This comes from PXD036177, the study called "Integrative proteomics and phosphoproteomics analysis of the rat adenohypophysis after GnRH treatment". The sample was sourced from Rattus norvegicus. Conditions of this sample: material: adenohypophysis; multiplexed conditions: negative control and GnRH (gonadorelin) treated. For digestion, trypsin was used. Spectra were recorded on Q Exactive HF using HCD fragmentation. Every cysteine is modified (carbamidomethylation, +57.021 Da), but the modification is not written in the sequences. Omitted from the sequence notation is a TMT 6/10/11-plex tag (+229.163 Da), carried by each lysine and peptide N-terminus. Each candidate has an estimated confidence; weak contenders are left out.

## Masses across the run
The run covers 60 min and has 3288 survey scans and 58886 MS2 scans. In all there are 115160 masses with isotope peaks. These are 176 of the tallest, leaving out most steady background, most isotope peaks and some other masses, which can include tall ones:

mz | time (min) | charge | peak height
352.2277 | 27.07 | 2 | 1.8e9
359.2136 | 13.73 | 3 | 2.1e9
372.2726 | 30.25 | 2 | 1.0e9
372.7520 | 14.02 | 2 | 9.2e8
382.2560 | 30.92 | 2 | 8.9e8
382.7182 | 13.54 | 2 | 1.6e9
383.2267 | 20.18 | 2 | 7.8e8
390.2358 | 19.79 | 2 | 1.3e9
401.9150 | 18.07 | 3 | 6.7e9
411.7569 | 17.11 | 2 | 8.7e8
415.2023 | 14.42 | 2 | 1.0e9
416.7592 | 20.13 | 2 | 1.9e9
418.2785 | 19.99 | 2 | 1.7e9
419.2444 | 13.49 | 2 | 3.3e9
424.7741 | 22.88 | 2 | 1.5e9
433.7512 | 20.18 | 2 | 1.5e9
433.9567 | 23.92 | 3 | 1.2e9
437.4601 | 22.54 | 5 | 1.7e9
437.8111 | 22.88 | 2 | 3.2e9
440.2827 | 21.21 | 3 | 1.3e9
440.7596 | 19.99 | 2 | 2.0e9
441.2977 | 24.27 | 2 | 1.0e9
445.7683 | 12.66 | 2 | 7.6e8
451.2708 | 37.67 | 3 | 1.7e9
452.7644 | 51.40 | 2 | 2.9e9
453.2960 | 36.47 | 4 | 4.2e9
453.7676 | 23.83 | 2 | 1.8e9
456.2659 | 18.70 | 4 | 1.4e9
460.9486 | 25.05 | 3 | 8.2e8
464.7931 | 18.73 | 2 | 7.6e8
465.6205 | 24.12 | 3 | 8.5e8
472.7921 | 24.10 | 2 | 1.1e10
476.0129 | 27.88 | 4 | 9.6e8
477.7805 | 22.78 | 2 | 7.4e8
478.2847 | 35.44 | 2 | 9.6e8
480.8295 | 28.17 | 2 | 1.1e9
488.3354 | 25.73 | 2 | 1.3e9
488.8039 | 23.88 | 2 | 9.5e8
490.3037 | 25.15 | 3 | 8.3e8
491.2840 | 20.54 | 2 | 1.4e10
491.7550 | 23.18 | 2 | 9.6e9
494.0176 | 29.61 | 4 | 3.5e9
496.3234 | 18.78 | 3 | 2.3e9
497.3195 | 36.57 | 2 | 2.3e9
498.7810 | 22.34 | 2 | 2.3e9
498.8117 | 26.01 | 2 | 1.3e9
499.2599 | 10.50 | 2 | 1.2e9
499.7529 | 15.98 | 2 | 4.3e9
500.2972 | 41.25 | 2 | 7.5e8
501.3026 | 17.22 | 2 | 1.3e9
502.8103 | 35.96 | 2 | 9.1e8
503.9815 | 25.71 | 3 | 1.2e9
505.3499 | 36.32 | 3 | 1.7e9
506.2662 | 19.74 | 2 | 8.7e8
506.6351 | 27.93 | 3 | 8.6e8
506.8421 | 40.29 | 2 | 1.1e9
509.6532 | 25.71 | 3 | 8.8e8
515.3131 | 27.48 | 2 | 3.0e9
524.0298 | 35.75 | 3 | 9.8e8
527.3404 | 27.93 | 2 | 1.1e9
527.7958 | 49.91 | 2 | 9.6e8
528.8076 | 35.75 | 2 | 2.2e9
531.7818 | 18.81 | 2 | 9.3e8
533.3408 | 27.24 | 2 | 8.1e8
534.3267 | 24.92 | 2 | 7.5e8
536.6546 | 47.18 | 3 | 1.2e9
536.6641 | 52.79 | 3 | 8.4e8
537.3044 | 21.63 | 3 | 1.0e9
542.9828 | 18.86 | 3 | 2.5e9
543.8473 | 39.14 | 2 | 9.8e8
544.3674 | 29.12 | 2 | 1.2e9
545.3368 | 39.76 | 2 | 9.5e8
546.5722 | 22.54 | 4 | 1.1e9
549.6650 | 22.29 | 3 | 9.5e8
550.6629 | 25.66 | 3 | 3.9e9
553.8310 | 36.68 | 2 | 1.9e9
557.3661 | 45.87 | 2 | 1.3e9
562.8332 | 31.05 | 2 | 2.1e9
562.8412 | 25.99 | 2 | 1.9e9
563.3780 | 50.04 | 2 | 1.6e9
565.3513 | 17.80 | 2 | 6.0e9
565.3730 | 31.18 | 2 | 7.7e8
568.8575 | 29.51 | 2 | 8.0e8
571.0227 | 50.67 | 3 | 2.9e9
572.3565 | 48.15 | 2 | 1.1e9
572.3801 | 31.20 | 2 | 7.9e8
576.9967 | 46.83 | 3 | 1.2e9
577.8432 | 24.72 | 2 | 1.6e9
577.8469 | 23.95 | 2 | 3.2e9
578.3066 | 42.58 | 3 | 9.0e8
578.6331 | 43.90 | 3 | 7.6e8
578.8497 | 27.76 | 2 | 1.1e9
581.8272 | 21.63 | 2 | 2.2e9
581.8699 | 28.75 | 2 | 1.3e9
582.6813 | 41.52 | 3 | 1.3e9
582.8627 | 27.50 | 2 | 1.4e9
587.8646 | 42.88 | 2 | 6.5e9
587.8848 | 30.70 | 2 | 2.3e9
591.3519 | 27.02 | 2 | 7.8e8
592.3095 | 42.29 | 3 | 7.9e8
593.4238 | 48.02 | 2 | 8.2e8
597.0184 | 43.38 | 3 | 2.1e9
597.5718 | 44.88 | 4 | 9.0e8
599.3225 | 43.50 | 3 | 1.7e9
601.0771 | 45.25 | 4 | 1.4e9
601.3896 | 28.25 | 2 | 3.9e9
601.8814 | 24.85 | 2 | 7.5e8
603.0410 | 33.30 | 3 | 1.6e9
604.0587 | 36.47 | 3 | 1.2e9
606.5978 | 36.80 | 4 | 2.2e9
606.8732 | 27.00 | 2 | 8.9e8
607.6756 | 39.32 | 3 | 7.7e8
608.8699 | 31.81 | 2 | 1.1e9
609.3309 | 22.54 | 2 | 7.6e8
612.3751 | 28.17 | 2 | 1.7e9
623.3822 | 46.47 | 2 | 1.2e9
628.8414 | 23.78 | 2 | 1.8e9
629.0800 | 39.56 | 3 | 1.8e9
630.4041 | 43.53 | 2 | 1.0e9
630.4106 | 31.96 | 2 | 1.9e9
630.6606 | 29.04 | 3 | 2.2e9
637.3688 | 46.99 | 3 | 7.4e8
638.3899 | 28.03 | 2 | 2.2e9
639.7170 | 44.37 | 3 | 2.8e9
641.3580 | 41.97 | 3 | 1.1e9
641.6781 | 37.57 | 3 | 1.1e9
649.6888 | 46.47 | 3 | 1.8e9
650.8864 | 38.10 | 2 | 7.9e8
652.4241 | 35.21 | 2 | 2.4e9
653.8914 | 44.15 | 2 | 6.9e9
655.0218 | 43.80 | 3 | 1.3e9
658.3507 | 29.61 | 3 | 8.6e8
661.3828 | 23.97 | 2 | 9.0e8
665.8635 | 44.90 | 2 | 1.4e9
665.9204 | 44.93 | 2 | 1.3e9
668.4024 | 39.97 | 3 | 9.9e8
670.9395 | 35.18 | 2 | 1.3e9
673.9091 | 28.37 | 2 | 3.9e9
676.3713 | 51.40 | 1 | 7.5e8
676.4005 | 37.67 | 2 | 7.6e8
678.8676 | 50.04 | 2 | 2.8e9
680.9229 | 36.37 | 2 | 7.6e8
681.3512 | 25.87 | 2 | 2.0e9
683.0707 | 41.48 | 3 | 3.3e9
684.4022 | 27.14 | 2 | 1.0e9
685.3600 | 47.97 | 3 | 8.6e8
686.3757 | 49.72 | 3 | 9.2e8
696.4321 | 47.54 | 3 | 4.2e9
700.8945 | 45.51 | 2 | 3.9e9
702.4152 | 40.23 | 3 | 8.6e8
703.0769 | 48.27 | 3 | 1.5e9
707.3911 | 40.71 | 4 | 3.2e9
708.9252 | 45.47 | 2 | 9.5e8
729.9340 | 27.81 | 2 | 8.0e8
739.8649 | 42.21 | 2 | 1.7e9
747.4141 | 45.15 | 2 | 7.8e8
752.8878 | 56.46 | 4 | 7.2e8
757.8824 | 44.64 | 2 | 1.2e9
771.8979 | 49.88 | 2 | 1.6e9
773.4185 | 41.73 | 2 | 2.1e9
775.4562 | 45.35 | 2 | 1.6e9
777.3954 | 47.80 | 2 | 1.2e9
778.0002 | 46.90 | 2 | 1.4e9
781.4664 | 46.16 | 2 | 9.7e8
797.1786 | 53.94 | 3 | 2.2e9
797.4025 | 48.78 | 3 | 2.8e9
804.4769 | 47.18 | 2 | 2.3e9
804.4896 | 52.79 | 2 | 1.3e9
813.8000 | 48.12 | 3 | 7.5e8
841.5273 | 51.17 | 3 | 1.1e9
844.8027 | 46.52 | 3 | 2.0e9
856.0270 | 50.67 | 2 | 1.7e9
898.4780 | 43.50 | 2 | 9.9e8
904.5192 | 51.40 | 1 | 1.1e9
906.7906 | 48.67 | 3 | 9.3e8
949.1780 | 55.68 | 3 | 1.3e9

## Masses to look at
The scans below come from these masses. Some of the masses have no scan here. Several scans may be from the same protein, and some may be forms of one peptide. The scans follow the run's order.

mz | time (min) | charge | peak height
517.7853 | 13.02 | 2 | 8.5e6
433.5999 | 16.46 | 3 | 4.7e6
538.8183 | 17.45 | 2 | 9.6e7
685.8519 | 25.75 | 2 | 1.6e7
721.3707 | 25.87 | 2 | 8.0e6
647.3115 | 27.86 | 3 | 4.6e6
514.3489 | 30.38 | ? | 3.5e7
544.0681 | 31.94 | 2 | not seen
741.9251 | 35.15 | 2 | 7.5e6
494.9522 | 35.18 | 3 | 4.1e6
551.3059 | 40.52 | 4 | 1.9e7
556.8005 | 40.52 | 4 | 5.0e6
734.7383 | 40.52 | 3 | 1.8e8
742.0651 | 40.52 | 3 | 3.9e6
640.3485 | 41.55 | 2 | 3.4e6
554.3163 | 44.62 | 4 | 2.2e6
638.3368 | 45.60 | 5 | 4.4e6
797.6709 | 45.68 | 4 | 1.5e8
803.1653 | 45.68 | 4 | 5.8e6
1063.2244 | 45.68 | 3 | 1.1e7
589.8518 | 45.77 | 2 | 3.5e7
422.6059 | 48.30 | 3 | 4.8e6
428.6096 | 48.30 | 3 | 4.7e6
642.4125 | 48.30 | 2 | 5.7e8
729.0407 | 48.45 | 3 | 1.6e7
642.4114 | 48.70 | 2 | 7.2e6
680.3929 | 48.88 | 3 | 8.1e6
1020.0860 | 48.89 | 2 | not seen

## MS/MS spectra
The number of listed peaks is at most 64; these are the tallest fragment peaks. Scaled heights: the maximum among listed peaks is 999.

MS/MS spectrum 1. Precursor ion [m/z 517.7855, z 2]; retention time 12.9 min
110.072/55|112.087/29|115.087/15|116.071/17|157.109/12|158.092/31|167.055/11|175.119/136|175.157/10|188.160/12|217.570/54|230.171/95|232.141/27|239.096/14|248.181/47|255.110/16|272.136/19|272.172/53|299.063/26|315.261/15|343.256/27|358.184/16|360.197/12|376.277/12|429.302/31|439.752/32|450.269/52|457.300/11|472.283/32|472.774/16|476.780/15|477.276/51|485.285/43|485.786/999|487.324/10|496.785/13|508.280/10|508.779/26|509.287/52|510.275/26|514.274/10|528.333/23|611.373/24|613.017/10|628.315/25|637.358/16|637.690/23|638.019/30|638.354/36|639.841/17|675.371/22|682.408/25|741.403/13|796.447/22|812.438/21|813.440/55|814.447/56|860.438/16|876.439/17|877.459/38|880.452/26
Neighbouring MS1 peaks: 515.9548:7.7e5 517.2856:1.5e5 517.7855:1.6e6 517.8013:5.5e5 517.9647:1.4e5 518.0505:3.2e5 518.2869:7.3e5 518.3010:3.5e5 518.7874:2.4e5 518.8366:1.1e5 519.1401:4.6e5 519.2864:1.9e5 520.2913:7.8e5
Sequences that fit: {"LNAM[Oxidation]ANR": 0.90}
Annotated peaks: imm(R-NH3) (112.087); y1-H2O (157.109); y1-NH3 (158.092); y1 (175.119); intact tag (230.171); y2-NH3 (272.136); a1 (315.261); b1 (343.256); y3 (360.197); a2 (429.302); b2 (457.300); prec-CH4SO 2+ (485.786); prec-H2O 2+ (508.779); y5-CH4SO (514.274); b3 (528.333); b4-CH4SO (611.373); y6-CH4SO (628.315); b4 (675.371); b5-CH4SO (682.408); b6 (860.438)

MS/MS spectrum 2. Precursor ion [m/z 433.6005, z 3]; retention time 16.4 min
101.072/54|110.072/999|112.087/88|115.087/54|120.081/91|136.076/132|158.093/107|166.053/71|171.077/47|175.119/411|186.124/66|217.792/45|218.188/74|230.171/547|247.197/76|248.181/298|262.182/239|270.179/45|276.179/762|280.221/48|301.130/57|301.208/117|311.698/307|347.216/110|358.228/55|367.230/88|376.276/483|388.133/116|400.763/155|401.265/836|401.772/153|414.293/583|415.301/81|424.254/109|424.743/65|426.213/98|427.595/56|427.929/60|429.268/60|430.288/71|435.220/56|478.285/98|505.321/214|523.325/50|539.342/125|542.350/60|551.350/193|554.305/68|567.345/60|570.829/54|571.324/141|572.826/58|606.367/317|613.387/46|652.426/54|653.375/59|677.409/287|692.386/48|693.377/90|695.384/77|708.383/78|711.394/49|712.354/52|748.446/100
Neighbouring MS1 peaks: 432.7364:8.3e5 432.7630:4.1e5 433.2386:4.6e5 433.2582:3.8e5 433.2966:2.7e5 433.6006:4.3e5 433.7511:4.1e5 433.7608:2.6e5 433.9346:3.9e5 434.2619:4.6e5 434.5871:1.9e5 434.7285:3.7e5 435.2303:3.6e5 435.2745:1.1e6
Sequences that fit: {"ALHAATEK": 0.99}
Annotated peaks: imm(H) (110.072); intact tag (230.171); b3 2+ (276.179); b1 (301.208); b4 2+ (311.698); b5 2+ (347.216); y1 (376.276); b2 (414.293); prec-H2O 3+ (427.595); prec-NH3 3+ (427.929); y2 (505.321); b3 (551.350); y3 (606.367); y4 (677.409); y5 (748.446)

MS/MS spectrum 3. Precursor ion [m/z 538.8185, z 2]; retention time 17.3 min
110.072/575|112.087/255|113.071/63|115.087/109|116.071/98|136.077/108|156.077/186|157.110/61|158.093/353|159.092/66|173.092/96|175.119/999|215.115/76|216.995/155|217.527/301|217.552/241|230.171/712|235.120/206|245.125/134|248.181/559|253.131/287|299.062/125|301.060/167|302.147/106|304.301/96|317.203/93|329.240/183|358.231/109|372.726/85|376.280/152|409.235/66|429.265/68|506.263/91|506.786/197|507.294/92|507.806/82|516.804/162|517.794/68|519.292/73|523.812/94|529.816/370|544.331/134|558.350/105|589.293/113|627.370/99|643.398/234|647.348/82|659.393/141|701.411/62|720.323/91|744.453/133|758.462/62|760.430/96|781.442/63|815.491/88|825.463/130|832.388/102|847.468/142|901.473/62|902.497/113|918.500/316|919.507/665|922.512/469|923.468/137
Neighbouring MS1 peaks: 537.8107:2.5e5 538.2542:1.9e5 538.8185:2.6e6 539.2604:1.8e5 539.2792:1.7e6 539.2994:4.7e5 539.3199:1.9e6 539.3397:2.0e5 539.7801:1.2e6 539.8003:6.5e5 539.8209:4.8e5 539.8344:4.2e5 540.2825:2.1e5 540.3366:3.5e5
Sequences that fit: {"SLQTVSGR": 0.99}
Annotated peaks: imm(R-NH3) (112.087); y1-H2O (157.110); y1-NH3 (158.093); y1 (175.119); y2-NH3 (215.115); intact tag (230.171); y3-NH3 (302.147); b1 (317.203); y5 (519.292); prec-H2O 2+ (529.816); b3 (558.350); y6 (647.348); b4 (659.393); b5 (758.462); y7 (760.430)

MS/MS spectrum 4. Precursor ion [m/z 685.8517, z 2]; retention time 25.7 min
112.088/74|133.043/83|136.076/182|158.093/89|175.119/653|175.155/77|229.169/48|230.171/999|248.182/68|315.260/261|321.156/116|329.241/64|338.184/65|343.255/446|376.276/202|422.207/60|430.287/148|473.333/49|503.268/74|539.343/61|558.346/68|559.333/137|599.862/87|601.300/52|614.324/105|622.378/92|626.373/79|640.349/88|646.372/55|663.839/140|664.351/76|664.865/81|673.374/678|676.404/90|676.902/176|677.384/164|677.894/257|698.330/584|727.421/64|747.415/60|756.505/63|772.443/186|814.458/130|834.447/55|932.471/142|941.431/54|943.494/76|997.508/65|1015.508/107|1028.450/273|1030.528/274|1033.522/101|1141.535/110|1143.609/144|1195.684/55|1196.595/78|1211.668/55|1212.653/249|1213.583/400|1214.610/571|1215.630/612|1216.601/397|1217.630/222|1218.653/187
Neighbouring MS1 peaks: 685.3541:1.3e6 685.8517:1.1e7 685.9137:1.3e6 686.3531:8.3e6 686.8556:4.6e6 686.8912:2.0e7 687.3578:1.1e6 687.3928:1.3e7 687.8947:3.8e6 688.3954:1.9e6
Sequences that fit: {"LSQDVCTYR": 0.99}
Annotated peaks: imm(R-NH3) (112.088); imm(C(cam)) (133.043); imm(Y) (136.076); y1-NH3 (158.093); y1 (175.119); intact tag (230.171); a1 (315.260); y2-NH3 (321.156); y2 (338.184); b1 (343.255); y3-NH3 (422.207); b2 (430.287); b3 (558.346); b4 (673.374); y5 (698.330); b5 (772.443); b6 (932.471); b7-H2O (1015.508); y8 (1028.450); b7 (1033.522); b8 (1196.595)

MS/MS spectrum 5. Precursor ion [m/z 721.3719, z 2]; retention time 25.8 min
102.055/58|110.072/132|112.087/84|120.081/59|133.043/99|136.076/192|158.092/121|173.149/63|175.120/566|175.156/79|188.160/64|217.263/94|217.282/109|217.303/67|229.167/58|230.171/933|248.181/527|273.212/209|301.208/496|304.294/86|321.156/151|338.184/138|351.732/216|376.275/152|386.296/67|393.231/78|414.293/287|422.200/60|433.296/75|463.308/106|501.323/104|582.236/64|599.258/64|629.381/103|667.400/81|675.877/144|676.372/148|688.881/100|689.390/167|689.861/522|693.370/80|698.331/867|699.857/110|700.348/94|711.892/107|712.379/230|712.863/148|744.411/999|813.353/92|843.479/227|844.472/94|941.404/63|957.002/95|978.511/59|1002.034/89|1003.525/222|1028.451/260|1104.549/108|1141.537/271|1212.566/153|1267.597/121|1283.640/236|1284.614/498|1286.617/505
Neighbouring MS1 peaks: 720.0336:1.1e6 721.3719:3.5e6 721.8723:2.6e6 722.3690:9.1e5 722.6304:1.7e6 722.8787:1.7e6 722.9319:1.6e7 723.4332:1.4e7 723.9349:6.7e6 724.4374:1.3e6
Relative to scan 4, the neutral mass is about 71.04 Da heavier. The peaks in common include that scan's y1, y2, y5 and y8. Shifted by that mass: scan 4's b1 to 414.293 (b2 here), b2 to 501.323 (b3 here), b3 to 629.381 (b4 here), b4 to 744.411 (b5 here), b5 to 843.479 (b6 here).
Sequences that fit: {"ALSQDVCTYR": 0.99}
Annotated peaks: imm(R-NH3) (112.087); imm(C(cam)) (133.043); imm(Y) (136.076); y1-NH3 (158.092); y1 (175.120); intact tag (230.171); a1 (273.212); b1 (301.208); y2-NH3 (321.156); y2 (338.184); a2 (386.296); b2 (414.293); y3-NH3 (422.200); b3 (501.323); y4-NH3 (582.236); y4 (599.258); b4 (629.381); y5 (698.331); prec-NH3 2+ (712.863); b5 (744.411); y6 (813.353); b6 (843.479); y7 (941.404); b7 (1003.525); y8 (1028.451); b8 (1104.549); y9 (1141.537)

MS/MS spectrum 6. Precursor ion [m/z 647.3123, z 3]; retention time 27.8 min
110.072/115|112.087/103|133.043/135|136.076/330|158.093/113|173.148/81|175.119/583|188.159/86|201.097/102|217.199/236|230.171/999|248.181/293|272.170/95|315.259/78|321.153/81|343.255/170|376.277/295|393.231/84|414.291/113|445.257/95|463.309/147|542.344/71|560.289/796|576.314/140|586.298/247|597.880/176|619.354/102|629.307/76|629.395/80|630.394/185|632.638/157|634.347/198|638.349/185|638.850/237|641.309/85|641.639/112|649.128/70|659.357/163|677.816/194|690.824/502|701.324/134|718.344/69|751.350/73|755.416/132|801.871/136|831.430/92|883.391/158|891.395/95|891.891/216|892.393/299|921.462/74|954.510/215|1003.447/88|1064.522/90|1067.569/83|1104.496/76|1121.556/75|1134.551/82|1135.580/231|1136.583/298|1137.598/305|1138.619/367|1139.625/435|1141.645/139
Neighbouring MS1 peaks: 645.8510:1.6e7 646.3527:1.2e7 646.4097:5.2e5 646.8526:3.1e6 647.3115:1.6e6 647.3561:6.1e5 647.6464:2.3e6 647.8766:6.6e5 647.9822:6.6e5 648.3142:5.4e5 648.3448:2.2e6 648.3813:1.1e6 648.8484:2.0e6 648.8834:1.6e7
Sequences that fit: {"SQDVCTYRDFTYR": 0.99}
Annotated peaks: imm(R-NH3) (112.087); imm(C(cam)) (133.043); imm(Y) (136.076); y1-NH3 (158.093); y1 (175.119); intact tag (230.171); y2-NH3 (321.153); b2 (445.257); b3 (560.289); y4 (586.298); prec-H2O 3+ (641.309); prec-NH3 3+ (641.639); b4 (659.357); b9 2+ (677.816); y10 2+ (690.824); y5 (701.324); b10 2+ (751.350); b11 2+ (801.871); b12 2+ (883.391); y7-NH3 (1003.447); y8-NH3 (1104.496)

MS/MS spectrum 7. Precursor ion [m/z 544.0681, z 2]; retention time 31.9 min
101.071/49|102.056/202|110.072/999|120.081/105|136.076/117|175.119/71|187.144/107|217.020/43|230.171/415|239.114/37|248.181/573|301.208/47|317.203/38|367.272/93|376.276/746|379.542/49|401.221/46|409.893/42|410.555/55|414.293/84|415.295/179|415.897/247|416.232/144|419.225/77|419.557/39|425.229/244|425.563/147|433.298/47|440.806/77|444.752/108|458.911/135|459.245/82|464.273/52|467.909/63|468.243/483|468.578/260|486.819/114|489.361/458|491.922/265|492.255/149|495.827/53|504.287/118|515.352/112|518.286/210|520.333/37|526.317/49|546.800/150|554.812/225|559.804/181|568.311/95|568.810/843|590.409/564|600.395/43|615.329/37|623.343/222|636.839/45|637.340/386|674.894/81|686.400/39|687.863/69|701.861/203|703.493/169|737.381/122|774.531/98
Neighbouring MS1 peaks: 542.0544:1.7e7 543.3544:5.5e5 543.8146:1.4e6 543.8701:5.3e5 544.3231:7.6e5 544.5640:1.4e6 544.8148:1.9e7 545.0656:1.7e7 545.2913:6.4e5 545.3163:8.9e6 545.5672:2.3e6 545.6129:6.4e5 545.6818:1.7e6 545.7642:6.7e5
Sequences that fit: unassigned

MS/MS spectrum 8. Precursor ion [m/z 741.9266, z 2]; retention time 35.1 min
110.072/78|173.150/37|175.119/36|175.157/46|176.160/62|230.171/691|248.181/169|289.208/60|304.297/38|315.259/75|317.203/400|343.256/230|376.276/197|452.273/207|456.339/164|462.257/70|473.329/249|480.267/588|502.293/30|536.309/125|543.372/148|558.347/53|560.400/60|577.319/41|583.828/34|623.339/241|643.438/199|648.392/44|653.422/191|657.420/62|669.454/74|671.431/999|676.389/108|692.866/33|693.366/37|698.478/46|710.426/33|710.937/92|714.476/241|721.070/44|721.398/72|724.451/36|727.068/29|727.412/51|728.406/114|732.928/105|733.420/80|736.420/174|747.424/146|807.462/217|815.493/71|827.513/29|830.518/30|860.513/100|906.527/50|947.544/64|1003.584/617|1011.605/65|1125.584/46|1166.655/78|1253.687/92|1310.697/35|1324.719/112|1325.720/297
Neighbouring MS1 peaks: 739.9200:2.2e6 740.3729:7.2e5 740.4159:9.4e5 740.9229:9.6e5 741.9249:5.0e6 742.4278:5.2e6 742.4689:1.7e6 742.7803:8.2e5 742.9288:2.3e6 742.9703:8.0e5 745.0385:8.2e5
Sequences that fit: {"SYPVALSCK": 0.99}
Annotated peaks: intact tag (230.171); a1 (289.208); b1 (317.203); y1 (376.276); a2 (452.273); b2-H2O (462.257); b2 (480.267); y7 2+ (502.293); y2 (536.309); b3 (577.319); y8 2+ (583.828); y3 (623.339); a4 (648.392); b4 (676.389); prec-H2O 2+ (732.928); prec-NH3 2+ (733.420); y4 (736.420); b5 (747.424); y5 (807.462); b6 (860.513); y6 (906.527); b7 (947.544); y7 (1003.584); y8 (1166.655)

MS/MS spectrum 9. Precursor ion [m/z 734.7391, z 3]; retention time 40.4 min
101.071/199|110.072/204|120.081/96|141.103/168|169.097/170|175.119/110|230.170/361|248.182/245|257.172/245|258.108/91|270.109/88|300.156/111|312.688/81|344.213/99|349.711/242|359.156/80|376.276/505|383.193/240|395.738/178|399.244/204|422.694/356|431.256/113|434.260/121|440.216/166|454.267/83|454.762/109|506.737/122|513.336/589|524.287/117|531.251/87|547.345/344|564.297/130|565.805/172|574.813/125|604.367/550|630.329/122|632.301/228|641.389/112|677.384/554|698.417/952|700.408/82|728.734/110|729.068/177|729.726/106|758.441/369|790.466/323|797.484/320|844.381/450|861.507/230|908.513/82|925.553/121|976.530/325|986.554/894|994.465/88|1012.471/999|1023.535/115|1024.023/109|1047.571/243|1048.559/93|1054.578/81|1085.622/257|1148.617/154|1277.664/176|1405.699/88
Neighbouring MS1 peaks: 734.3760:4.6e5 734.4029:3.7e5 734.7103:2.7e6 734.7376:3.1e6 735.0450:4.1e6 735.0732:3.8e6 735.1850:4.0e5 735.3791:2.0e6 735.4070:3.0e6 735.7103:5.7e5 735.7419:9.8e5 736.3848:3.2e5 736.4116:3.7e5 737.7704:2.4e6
Sequences that fit: {"NYGILADATEQVGQHK": 0.99}
Annotated peaks: imm(Q) (101.071); imm(H) (110.072); intact tag (230.170); y2 2+ (257.172); int. EQ (258.108); int. LAD (300.156); y3-NH3 2+ (312.688); b1 (344.213); y4 2+ (349.711); int. TEQ (359.156); y1 (376.276); y5 2+ (399.244); y6-NH3 2+ (454.762); y2 (513.336); b3 (564.297); y3 (641.389); b4 (677.384); y4 (698.417); prec-H2O 3+ (728.734); prec-NH3 3+ (729.068); b5 (790.466); y5 (797.484); b6 (861.507); y6-NH3 (908.513); y6 (925.553); b7 (976.530); b8 (1047.571); y7 (1054.578); b9 (1148.617); b10 (1277.664); b11 (1405.699)

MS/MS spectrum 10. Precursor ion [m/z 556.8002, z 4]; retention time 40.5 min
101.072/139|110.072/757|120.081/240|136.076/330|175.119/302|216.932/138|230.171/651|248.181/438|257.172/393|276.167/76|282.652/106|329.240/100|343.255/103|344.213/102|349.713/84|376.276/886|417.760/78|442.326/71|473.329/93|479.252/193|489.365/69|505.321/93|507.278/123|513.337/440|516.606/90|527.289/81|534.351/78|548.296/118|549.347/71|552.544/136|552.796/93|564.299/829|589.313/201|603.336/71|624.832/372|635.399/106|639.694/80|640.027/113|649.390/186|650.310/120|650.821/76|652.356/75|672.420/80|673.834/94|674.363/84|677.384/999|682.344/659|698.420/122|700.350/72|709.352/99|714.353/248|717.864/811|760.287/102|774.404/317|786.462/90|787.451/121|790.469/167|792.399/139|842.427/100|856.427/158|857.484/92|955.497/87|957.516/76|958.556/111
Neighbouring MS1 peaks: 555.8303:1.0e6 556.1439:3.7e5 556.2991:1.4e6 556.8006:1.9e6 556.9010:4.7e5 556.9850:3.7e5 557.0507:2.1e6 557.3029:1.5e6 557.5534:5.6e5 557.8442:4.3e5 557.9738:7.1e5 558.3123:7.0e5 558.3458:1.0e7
Compared with scan 9, this peptide measures about 21.98 Da heavier. The peaks in common include scan 9's b3, b4, b5, y1, y2, y2 2+, y4 and y4 2+.
Sequences that fit: {"NYGILADATEQVGQHK + a sodium ion in place of a proton (+21.982 Da) (site open)": 0.90}
Annotated peaks: imm(Q) (101.072); imm(H) (110.072); imm(Y) (136.076); intact tag (230.171); y2 2+ (257.172); b1 (344.213); y4 2+ (349.713); y1 (376.276); b2 (507.278); y2 (513.337); y12 3+ (516.606); prec-NH3 4+ (552.544); prec-NH3 4+ isotope (552.796); b3 (564.299); y8 2+ (589.313); y9 2+ (624.832); a4 (649.390); y10-NH3 2+ (673.834); b4 (677.384); y10 2+ (682.344); y4 (698.420); y11-NH3 2+ (709.352); y11 2+ (717.864); y12 2+ (774.404); b5 (790.469)

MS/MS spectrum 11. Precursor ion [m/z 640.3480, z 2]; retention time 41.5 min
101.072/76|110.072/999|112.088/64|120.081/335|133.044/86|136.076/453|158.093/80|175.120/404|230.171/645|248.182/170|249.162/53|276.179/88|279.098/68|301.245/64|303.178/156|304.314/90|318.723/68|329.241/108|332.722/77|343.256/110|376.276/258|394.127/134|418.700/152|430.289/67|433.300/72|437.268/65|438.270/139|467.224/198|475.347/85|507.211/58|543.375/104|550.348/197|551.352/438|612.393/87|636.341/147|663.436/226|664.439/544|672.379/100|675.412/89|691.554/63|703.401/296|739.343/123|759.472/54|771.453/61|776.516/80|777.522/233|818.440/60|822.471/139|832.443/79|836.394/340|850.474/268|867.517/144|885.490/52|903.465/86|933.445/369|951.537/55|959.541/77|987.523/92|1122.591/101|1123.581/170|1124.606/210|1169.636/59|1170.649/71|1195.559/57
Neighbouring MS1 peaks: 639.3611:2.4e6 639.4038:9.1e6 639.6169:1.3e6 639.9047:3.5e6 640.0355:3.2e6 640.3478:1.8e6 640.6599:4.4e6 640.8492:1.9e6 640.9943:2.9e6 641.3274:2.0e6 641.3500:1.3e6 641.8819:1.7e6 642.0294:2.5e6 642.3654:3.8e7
Sequences that fit: {"FMQPVCLR": 0.90}
Annotated peaks: imm(Q) (101.072); imm(R-NH3) (112.088); imm(F) (120.081); imm(C(cam)) (133.044); y1-NH3 (158.093); y1 (175.120); intact tag (230.171); b3 (636.341); b5 (832.443); y7 (903.465)

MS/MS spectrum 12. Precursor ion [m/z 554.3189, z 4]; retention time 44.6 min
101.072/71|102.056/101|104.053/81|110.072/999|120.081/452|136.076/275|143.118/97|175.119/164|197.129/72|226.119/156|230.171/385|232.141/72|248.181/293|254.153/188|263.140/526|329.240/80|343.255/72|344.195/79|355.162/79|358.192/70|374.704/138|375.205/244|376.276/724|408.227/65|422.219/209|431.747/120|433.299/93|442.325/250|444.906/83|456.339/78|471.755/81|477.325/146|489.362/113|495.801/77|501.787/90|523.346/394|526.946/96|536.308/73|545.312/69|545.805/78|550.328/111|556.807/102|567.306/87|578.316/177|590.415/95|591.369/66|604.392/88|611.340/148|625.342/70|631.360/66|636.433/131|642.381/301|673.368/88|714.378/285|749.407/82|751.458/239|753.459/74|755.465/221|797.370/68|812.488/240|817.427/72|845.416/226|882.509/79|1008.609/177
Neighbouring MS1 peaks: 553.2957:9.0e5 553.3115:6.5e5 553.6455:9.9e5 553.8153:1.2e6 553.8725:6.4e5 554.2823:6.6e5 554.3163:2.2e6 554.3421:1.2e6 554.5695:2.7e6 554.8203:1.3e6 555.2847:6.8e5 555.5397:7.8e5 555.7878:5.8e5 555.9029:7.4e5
Sequences that fit: {"ANYHQVLGHTLDIFK": 0.99}
Annotated peaks: imm(Q) (101.072); imm(H) (110.072); imm(F) (120.081); imm(Y) (136.076); intact tag (230.171); b4 2+ (358.192); y1 (376.276); b5 2+ (422.219); b6 2+ (471.755); y2 (523.346); b12 3+ (526.946); a3 (550.328); b8 2+ (556.807); b3 (578.316); b9 2+ (625.342); y3 (636.433); y4 (751.458)

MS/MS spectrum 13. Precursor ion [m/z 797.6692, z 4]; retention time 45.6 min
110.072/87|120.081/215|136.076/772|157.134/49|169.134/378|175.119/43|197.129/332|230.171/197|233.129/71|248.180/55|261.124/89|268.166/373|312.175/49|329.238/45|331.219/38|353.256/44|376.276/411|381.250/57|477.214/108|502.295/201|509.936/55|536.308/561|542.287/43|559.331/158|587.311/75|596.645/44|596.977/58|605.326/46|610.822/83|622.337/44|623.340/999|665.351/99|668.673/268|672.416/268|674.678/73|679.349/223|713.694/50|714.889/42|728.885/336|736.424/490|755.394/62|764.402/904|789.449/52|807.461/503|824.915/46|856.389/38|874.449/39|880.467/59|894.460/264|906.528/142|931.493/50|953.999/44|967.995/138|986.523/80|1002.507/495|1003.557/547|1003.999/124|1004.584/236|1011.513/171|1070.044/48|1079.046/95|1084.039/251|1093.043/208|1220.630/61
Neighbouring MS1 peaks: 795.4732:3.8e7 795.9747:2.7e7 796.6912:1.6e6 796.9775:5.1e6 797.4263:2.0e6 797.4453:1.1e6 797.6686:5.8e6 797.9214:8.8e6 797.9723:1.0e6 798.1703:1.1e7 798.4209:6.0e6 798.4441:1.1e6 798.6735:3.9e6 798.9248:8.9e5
Compared with scan 8, the neutral mass is about 1704.81 Da heavier. Recurring here: that scan's y1, y2, y3, y4, y5, y6 and y7 2+.
Sequences that fit: {"TVEIPGCPHHVAPYFSYPVALSCK": 0.99}
Annotated peaks: imm(H) (110.072); imm(F) (120.081); imm(Y) (136.076); int. PV-CO (169.134); int. PV (197.129); intact tag (230.171); int. PY-CO (233.129); int. PY (261.124); int. IPG (268.166); y3 2+ (312.175); b1 (331.219); y1 (376.276); int. PVAL (381.250); y7 2+ (502.295); b12 3+ (509.936); y2 (536.308); b13 3+ (542.287); b3 (559.331); b14 3+ (596.645); b14 3+ isotope (596.977); y3-H2O (605.326); b9 2+ (610.822); y3 (623.340); b4 (672.416); b16 3+ (674.678); b10 2+ (679.349); b11 2+ (728.885); y4 (736.424); b12-H2O 2+ (755.394); b12 2+ (764.402); y5-H2O (789.449); y5 (807.461); b14 2+ (894.460); y6 (906.528); b15 2+ (967.995); b7 (986.523); b16-H2O 2+ (1002.507); b16 2+ (1011.513); b17-H2O 2+ (1084.039); b17 2+ (1093.043); b9 (1220.630)

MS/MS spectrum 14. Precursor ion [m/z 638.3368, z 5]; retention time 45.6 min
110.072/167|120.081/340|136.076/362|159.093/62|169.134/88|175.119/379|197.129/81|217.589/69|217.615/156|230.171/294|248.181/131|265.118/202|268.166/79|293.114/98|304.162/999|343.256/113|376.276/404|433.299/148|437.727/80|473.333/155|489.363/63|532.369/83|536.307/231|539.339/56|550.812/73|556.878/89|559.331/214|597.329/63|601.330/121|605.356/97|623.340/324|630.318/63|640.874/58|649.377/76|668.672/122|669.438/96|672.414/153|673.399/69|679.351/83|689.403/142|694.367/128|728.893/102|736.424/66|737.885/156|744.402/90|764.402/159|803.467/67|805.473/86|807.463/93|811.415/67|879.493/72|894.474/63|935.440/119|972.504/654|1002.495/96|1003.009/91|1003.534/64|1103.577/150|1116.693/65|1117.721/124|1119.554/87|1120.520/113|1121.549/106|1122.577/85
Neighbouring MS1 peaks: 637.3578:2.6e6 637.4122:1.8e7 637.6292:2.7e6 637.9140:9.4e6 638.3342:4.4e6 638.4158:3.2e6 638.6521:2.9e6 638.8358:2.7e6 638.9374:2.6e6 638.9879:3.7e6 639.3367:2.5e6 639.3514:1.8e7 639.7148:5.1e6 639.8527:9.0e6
The same neutral mass as scan 13, at another charge and at about the same time. Recurring here: scan 13's b4, b10 2+, b12 2+, y1, y2, y3, y4 and y5.
Sequences that fit: {"TVEIPGCPHHVAPYFSYPVALSCK": 0.90}
Annotated peaks: imm(H) (110.072); imm(F) (120.081); imm(Y) (136.076); intact tag (230.171); int. IPG (268.166); y1 (376.276); y2 (536.307); b3 (559.331); y3 (623.340); b4 (672.414); b10 2+ (679.351); y4 (736.424); b12 2+ (764.402); y5 (807.463)

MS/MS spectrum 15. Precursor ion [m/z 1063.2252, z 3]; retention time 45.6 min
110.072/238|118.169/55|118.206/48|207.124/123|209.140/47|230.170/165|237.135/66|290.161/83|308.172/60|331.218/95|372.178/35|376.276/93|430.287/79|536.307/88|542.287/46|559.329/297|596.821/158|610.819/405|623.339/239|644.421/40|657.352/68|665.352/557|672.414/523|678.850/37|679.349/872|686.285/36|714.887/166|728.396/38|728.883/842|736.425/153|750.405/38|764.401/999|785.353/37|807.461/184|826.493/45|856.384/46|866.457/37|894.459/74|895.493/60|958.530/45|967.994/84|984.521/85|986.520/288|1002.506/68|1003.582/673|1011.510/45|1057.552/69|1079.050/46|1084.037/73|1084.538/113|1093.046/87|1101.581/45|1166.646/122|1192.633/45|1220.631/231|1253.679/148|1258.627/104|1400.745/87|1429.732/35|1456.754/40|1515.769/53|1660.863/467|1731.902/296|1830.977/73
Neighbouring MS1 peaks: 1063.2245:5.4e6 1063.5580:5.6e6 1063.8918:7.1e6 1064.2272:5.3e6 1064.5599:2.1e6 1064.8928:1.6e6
Same neutral mass as scan 13, in a different charge state and at about the same time. Recurring here: that scan's b15 2+, b16 2+, b17 2+, y1, y2, y3, y4 and y5.
Sequences that fit: {"TVEIPGCPHHVAPYFSYPVALSCK": 0.99}
Annotated peaks: imm(H) (110.072); int. HV-CO (209.140); intact tag (230.170); int. HV (237.135); int. HVA (308.172); b1 (331.218); int. PHH (372.178); y1 (376.276); b2 (430.287); y2 (536.307); int. PHHVA (542.287); b3 (559.329); b9 2+ (610.819); y3 (623.339); a4 (644.421); b4 (672.414); b10 2+ (679.349); int. PGCPHH (686.285); b11 2+ (728.883); y4 (736.425); b12 2+ (764.401); y5 (807.461); b6 (826.493); y13 2+ (866.457); b14 2+ (894.459); a7 (958.530); b15 2+ (967.994); y15 2+ (984.521); b7 (986.520); b16-H2O 2+ (1002.506); y7 (1003.582); b16 2+ (1011.510); prec-NH3 3+ (1057.552); b17-H2O 2+ (1084.037); b17-H2O 2+ isotope (1084.538); b17 2+ (1093.046); y17 2+ (1101.581); y8 (1166.646); a9 (1192.633); b9 (1220.631); y9 (1253.679); y20 2+ (1258.627); y10 (1400.745); b11 (1456.754); y12 (1660.863); y13 (1731.902); y14 (1830.977)

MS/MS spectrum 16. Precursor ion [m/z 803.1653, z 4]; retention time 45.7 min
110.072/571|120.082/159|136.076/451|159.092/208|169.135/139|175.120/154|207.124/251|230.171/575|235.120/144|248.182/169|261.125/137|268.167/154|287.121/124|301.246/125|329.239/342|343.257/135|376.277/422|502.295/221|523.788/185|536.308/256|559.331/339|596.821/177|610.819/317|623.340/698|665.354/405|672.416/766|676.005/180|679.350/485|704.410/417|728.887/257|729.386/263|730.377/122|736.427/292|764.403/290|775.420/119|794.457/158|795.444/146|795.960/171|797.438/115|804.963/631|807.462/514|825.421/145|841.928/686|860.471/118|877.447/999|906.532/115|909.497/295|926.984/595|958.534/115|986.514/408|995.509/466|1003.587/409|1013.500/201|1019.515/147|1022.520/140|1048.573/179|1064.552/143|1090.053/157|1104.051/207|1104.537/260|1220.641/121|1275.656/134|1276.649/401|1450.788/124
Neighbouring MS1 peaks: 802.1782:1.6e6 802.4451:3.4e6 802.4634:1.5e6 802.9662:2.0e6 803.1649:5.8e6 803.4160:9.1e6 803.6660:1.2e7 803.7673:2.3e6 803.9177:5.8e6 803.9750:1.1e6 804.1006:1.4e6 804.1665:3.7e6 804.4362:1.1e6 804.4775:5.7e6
Sequences that fit: not identified

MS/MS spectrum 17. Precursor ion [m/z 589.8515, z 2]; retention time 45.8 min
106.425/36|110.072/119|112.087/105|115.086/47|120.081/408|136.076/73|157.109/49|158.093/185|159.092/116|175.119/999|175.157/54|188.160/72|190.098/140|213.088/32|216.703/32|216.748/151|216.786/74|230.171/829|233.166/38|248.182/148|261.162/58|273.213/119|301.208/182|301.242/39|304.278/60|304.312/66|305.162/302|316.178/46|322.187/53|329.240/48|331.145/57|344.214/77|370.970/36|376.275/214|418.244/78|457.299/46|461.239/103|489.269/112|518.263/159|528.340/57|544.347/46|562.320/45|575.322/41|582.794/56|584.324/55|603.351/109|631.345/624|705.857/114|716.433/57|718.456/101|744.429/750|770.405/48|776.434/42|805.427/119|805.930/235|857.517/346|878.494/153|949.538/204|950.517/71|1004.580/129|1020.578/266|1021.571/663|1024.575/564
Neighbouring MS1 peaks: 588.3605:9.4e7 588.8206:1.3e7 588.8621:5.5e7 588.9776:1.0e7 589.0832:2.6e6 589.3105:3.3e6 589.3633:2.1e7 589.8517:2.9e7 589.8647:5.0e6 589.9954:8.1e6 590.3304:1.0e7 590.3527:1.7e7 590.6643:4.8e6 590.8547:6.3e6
Sequences that fit: {"ACGLIIFR": 0.99}
Annotated peaks: imm(R-NH3) (112.087); imm(F) (120.081); y1-H2O (157.109); y1-NH3 (158.093); y1 (175.119); intact tag (230.171); int. IF-CO (233.166); int. IF (261.162); a1 (273.213); b1 (301.208); y2-NH3 (305.162); y2 (322.187); int. CGL (331.145); y3-NH3 (418.244); b2 (461.239); b3 (518.263); a4 (603.351); b4 (631.345); a5 (716.433); y6 (718.456); b5 (744.429); b6 (857.517); y7 (878.494); b7 (1004.580)

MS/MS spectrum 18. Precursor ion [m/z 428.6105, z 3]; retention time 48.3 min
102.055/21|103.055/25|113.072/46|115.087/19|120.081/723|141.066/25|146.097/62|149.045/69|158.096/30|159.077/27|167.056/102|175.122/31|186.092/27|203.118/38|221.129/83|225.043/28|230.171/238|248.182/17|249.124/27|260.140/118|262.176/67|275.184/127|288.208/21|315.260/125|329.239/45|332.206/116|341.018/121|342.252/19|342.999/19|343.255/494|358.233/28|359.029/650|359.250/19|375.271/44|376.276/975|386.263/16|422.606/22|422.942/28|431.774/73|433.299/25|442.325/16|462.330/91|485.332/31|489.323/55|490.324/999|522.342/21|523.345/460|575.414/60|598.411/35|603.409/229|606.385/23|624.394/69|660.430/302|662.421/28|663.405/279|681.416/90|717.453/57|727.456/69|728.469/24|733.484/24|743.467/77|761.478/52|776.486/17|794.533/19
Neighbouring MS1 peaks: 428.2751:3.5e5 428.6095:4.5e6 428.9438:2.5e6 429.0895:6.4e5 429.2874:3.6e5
Sequences that fit: {"IFIGTFK": 0.99}
Annotated peaks: imm(F) (120.081); int. GT-H2O (141.066); int. GT (159.077); int. TF-CO (221.129); intact tag (230.171); int. TF (249.124); y2 2+ (262.176); a1 (315.260); y4-H2O 2+ (332.206); b1 (343.255); y1-NH3 (359.250); y1 (376.276); prec-H2O 3+ (422.606); prec-H2O 3+ isotope (422.942); a2 (462.330); b2 (490.324); y2 (523.345); a3 (575.414); b3 (603.409); y3-H2O (606.385); y3 (624.394); b4 (660.430); y4-H2O (663.405); y4 (681.416); a5 (733.484); b5-H2O (743.467); b5 (761.478); y5-H2O (776.486)

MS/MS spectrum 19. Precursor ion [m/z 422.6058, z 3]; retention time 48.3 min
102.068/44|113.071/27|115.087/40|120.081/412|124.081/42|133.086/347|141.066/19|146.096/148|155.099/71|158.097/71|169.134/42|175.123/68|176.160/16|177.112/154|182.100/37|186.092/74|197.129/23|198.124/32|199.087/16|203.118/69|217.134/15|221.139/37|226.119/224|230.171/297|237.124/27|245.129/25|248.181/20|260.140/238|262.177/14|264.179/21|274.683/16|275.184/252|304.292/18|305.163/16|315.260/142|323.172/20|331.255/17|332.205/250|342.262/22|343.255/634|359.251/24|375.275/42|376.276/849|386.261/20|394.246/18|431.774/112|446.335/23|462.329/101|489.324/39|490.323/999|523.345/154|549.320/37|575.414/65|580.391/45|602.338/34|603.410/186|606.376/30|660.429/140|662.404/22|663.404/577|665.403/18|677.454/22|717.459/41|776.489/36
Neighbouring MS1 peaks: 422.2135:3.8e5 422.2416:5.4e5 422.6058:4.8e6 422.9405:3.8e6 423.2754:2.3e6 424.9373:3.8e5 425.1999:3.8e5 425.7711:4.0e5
Compared with scan 18, the neutral mass is about 18.01 Da lighter. Recurring here: scan 18's b1, b2, b3, b4, y1, y2 and y2 2+. Moved by the same mass: scan 18's y4 to 663.404.
Sequences that fit: {"IFIGT[Dehydrated]FK": 0.90}
Annotated peaks: int. GT[Dehydrated]-CO (113.071); imm(F) (120.081); int. GT[Dehydrated] (141.066); intact tag (230.171); y2 2+ (262.177); a1 (315.260); y4 2+ (332.205); b1 (343.255); y1-NH3 (359.251); y1 (376.276); a2 (462.329); b2 (490.323); y2 (523.345); a3 (575.414); b3 (603.410); b4 (660.429); y4 (663.404); y5 (776.489)

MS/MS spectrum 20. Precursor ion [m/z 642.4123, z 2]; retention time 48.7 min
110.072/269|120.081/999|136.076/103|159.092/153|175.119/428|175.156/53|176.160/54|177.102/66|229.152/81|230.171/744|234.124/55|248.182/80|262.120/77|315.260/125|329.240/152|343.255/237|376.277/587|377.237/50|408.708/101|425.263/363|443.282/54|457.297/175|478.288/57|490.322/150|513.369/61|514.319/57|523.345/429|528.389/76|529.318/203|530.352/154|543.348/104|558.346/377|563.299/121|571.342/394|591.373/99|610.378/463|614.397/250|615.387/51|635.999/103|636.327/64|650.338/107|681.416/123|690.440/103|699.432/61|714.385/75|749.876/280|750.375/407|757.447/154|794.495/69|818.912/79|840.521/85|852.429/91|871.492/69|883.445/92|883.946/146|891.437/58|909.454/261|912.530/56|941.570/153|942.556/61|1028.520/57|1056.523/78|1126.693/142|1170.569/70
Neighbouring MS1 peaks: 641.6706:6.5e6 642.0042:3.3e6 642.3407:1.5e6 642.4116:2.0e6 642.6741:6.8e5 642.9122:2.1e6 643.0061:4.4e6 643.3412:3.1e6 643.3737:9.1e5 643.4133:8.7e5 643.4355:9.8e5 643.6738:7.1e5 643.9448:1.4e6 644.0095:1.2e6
Same neutral mass as scan 18, in a different charge state and at about the same time. The peaks in common include that scan's b1, b2, y1, y2 and y4.
Sequences that fit: {"IFIGTFK": 0.98}
Annotated peaks: imm(F) (120.081); intact tag (230.171); a1 (315.260); b1 (343.255); y1 (376.277); b2 (490.322); y2 (523.345); y4 (681.416); y5 (794.495); y6 (941.570)
Likely also present: FGESTTGFNFSFK (3+, m/z 643.01): y3 (610.378); b4 (650.338); y4 (757.447); b6 (852.429); y5 (871.492); b7 (909.454); b8 (1056.523); b9 (1170.569)

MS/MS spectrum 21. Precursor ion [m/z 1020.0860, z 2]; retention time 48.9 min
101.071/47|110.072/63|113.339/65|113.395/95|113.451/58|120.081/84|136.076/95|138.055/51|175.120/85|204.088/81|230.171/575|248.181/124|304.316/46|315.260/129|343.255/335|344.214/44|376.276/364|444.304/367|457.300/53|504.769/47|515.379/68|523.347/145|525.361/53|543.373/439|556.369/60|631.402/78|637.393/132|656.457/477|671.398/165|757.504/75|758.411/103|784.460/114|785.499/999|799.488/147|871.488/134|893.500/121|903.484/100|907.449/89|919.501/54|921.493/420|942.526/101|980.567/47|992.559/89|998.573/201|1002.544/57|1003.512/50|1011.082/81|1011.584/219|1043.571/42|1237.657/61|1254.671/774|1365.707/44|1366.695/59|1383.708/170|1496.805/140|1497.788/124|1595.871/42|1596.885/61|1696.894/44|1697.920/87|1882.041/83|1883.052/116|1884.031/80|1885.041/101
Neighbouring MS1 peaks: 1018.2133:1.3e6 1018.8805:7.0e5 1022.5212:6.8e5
Sequences that fit: {"LTVLEPNTASFNFK": 0.99}
Annotated peaks: imm(F) (120.081); intact tag (230.171); a1 (315.260); b1 (343.255); y1 (376.276); b2 (444.304); a3 (515.379); y2 (523.347); b3-H2O (525.361); b3 (543.373); y3 (637.393); b4 (656.457); a5 (757.504); y4 (784.460); b5 (785.499); y5 (871.488); y6 (942.526); prec-H2O 2+ (1011.082); y7 (1043.571); y9-NH3 (1237.657); y9 (1254.671); y10-H2O (1365.707); y10-NH3 (1366.695); y10 (1383.708); y11 (1496.805); y12 (1595.871); y12 isotope (1596.885)

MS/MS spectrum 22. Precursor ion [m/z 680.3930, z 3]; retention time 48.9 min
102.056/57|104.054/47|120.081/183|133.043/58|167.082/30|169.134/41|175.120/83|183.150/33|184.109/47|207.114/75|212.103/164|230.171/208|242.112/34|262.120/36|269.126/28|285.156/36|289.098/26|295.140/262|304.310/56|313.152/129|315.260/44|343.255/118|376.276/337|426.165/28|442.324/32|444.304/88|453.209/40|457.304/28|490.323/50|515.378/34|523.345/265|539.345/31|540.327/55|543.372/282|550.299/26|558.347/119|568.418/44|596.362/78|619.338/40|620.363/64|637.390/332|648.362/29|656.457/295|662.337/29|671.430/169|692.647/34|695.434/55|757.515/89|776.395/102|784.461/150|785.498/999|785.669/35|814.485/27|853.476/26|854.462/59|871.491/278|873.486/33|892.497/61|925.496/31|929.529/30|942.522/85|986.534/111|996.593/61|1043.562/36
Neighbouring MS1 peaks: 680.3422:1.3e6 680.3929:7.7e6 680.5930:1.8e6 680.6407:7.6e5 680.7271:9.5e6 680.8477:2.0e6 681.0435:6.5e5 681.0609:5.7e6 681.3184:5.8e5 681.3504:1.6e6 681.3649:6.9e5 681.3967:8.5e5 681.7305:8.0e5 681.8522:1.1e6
Same neutral mass as scan 21, at another charge and at about the same time. Recurring here: scan 21's b4, b5, y1, y2, y3, y4, y5 and y6.
Sequences that fit: {"LTVLEPNTASFNFK": 0.99}
Annotated peaks: imm(E) (102.056); imm(F) (120.081); int. PN-CO (184.109); int. PN (212.103); intact tag (230.171); int. FN (262.120); int. PNT-H2O (295.140); int. PNT (313.152); a1 (315.260); b1 (343.255); y1 (376.276); b2 (444.304); a3 (515.378); y2 (523.345); b3 (543.372); y3-NH3 (620.363); y3 (637.390); b4 (656.457); y4 (784.461); b5 (785.498); y5-H2O (853.476); y5-NH3 (854.462); y5 (871.491); y6-NH3 (925.496); y6 (942.522); b7 (996.593)

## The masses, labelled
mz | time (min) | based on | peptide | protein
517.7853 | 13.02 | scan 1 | LNAM[Oxidation]ANR | Mtmr6
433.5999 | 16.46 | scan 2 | ALHAATEK | Clip1
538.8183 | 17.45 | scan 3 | SLQTVSGR | Api5
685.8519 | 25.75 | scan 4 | LSQDVCTYR | Tshb
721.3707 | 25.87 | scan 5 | ALSQDVCTYR | Tshb
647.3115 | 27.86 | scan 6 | SQDVCTYRDFTYR | Tshb
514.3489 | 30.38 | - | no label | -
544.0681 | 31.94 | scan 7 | no label | -
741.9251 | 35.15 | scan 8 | SYPVALSCK | Tshb
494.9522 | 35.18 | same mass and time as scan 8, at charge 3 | SYPVALSCK | Tshb
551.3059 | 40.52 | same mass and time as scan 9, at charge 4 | NYGILADATEQVGQHK | Api5
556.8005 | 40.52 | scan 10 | NYGILADATEQVGQHK + a sodium ion in place of a proton (+21.982 Da) (site open) | Api5
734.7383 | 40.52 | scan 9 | NYGILADATEQVGQHK | Api5
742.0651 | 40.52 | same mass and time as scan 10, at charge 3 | NYGILADATEQVGQHK, carrying a sodium ion in place of a proton (+21.982 Da) at an undetermined site | Api5
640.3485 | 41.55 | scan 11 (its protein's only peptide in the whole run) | FMQPVCLR | Zfp668 (rests on one peptide)
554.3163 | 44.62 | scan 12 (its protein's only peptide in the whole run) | ANYHQVLGHTLDIFK | Top3b (rests on one peptide)
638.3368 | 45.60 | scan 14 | TVEIPGCPHHVAPYFSYPVALSCK | Tshb
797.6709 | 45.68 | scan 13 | TVEIPGCPHHVAPYFSYPVALSCK | Tshb
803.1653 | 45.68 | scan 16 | no label | -
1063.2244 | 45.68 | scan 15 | TVEIPGCPHHVAPYFSYPVALSCK | Tshb
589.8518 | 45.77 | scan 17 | ACGLIIFR | Nudt2
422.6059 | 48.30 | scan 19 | IFIGT[Dehydrated]FK | Snrpb (or a close relative)
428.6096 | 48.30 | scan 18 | IFIGTFK | Snrpb (or a close relative)
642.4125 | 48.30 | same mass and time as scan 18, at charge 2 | IFIGTFK | Snrpb (or a close relative)
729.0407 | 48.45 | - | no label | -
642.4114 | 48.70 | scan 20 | IFIGTFK | Snrpb (or a close relative)
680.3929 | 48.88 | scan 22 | LTVLEPNTASFNFK | Mtmr6
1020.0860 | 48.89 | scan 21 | LTVLEPNTASFNFK | Mtmr6

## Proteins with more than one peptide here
- Scans 1, 21 and 22: 2 peptides of Phosphatidylinositol-3,5-bisphosphate 3-phosphatase MTMR6 (Mtmr6, A0A0G2JXT6). These scans cover residues 281-287 and 518-531 of its 655 residues.
- Scans 3, 9 and 10: 2 peptides of Apoptosis inhibitor 5 (Api5, B1WC49). These scans cover residues 10-25 and 203-210 of its 524 residues.
- Scans 4, 5, 6, 8, 13, 14 and 15: 5 peptides of Thyrotropin subunit beta (Tshb, P04652). These scans cover residues 66-104 of its 138 residues.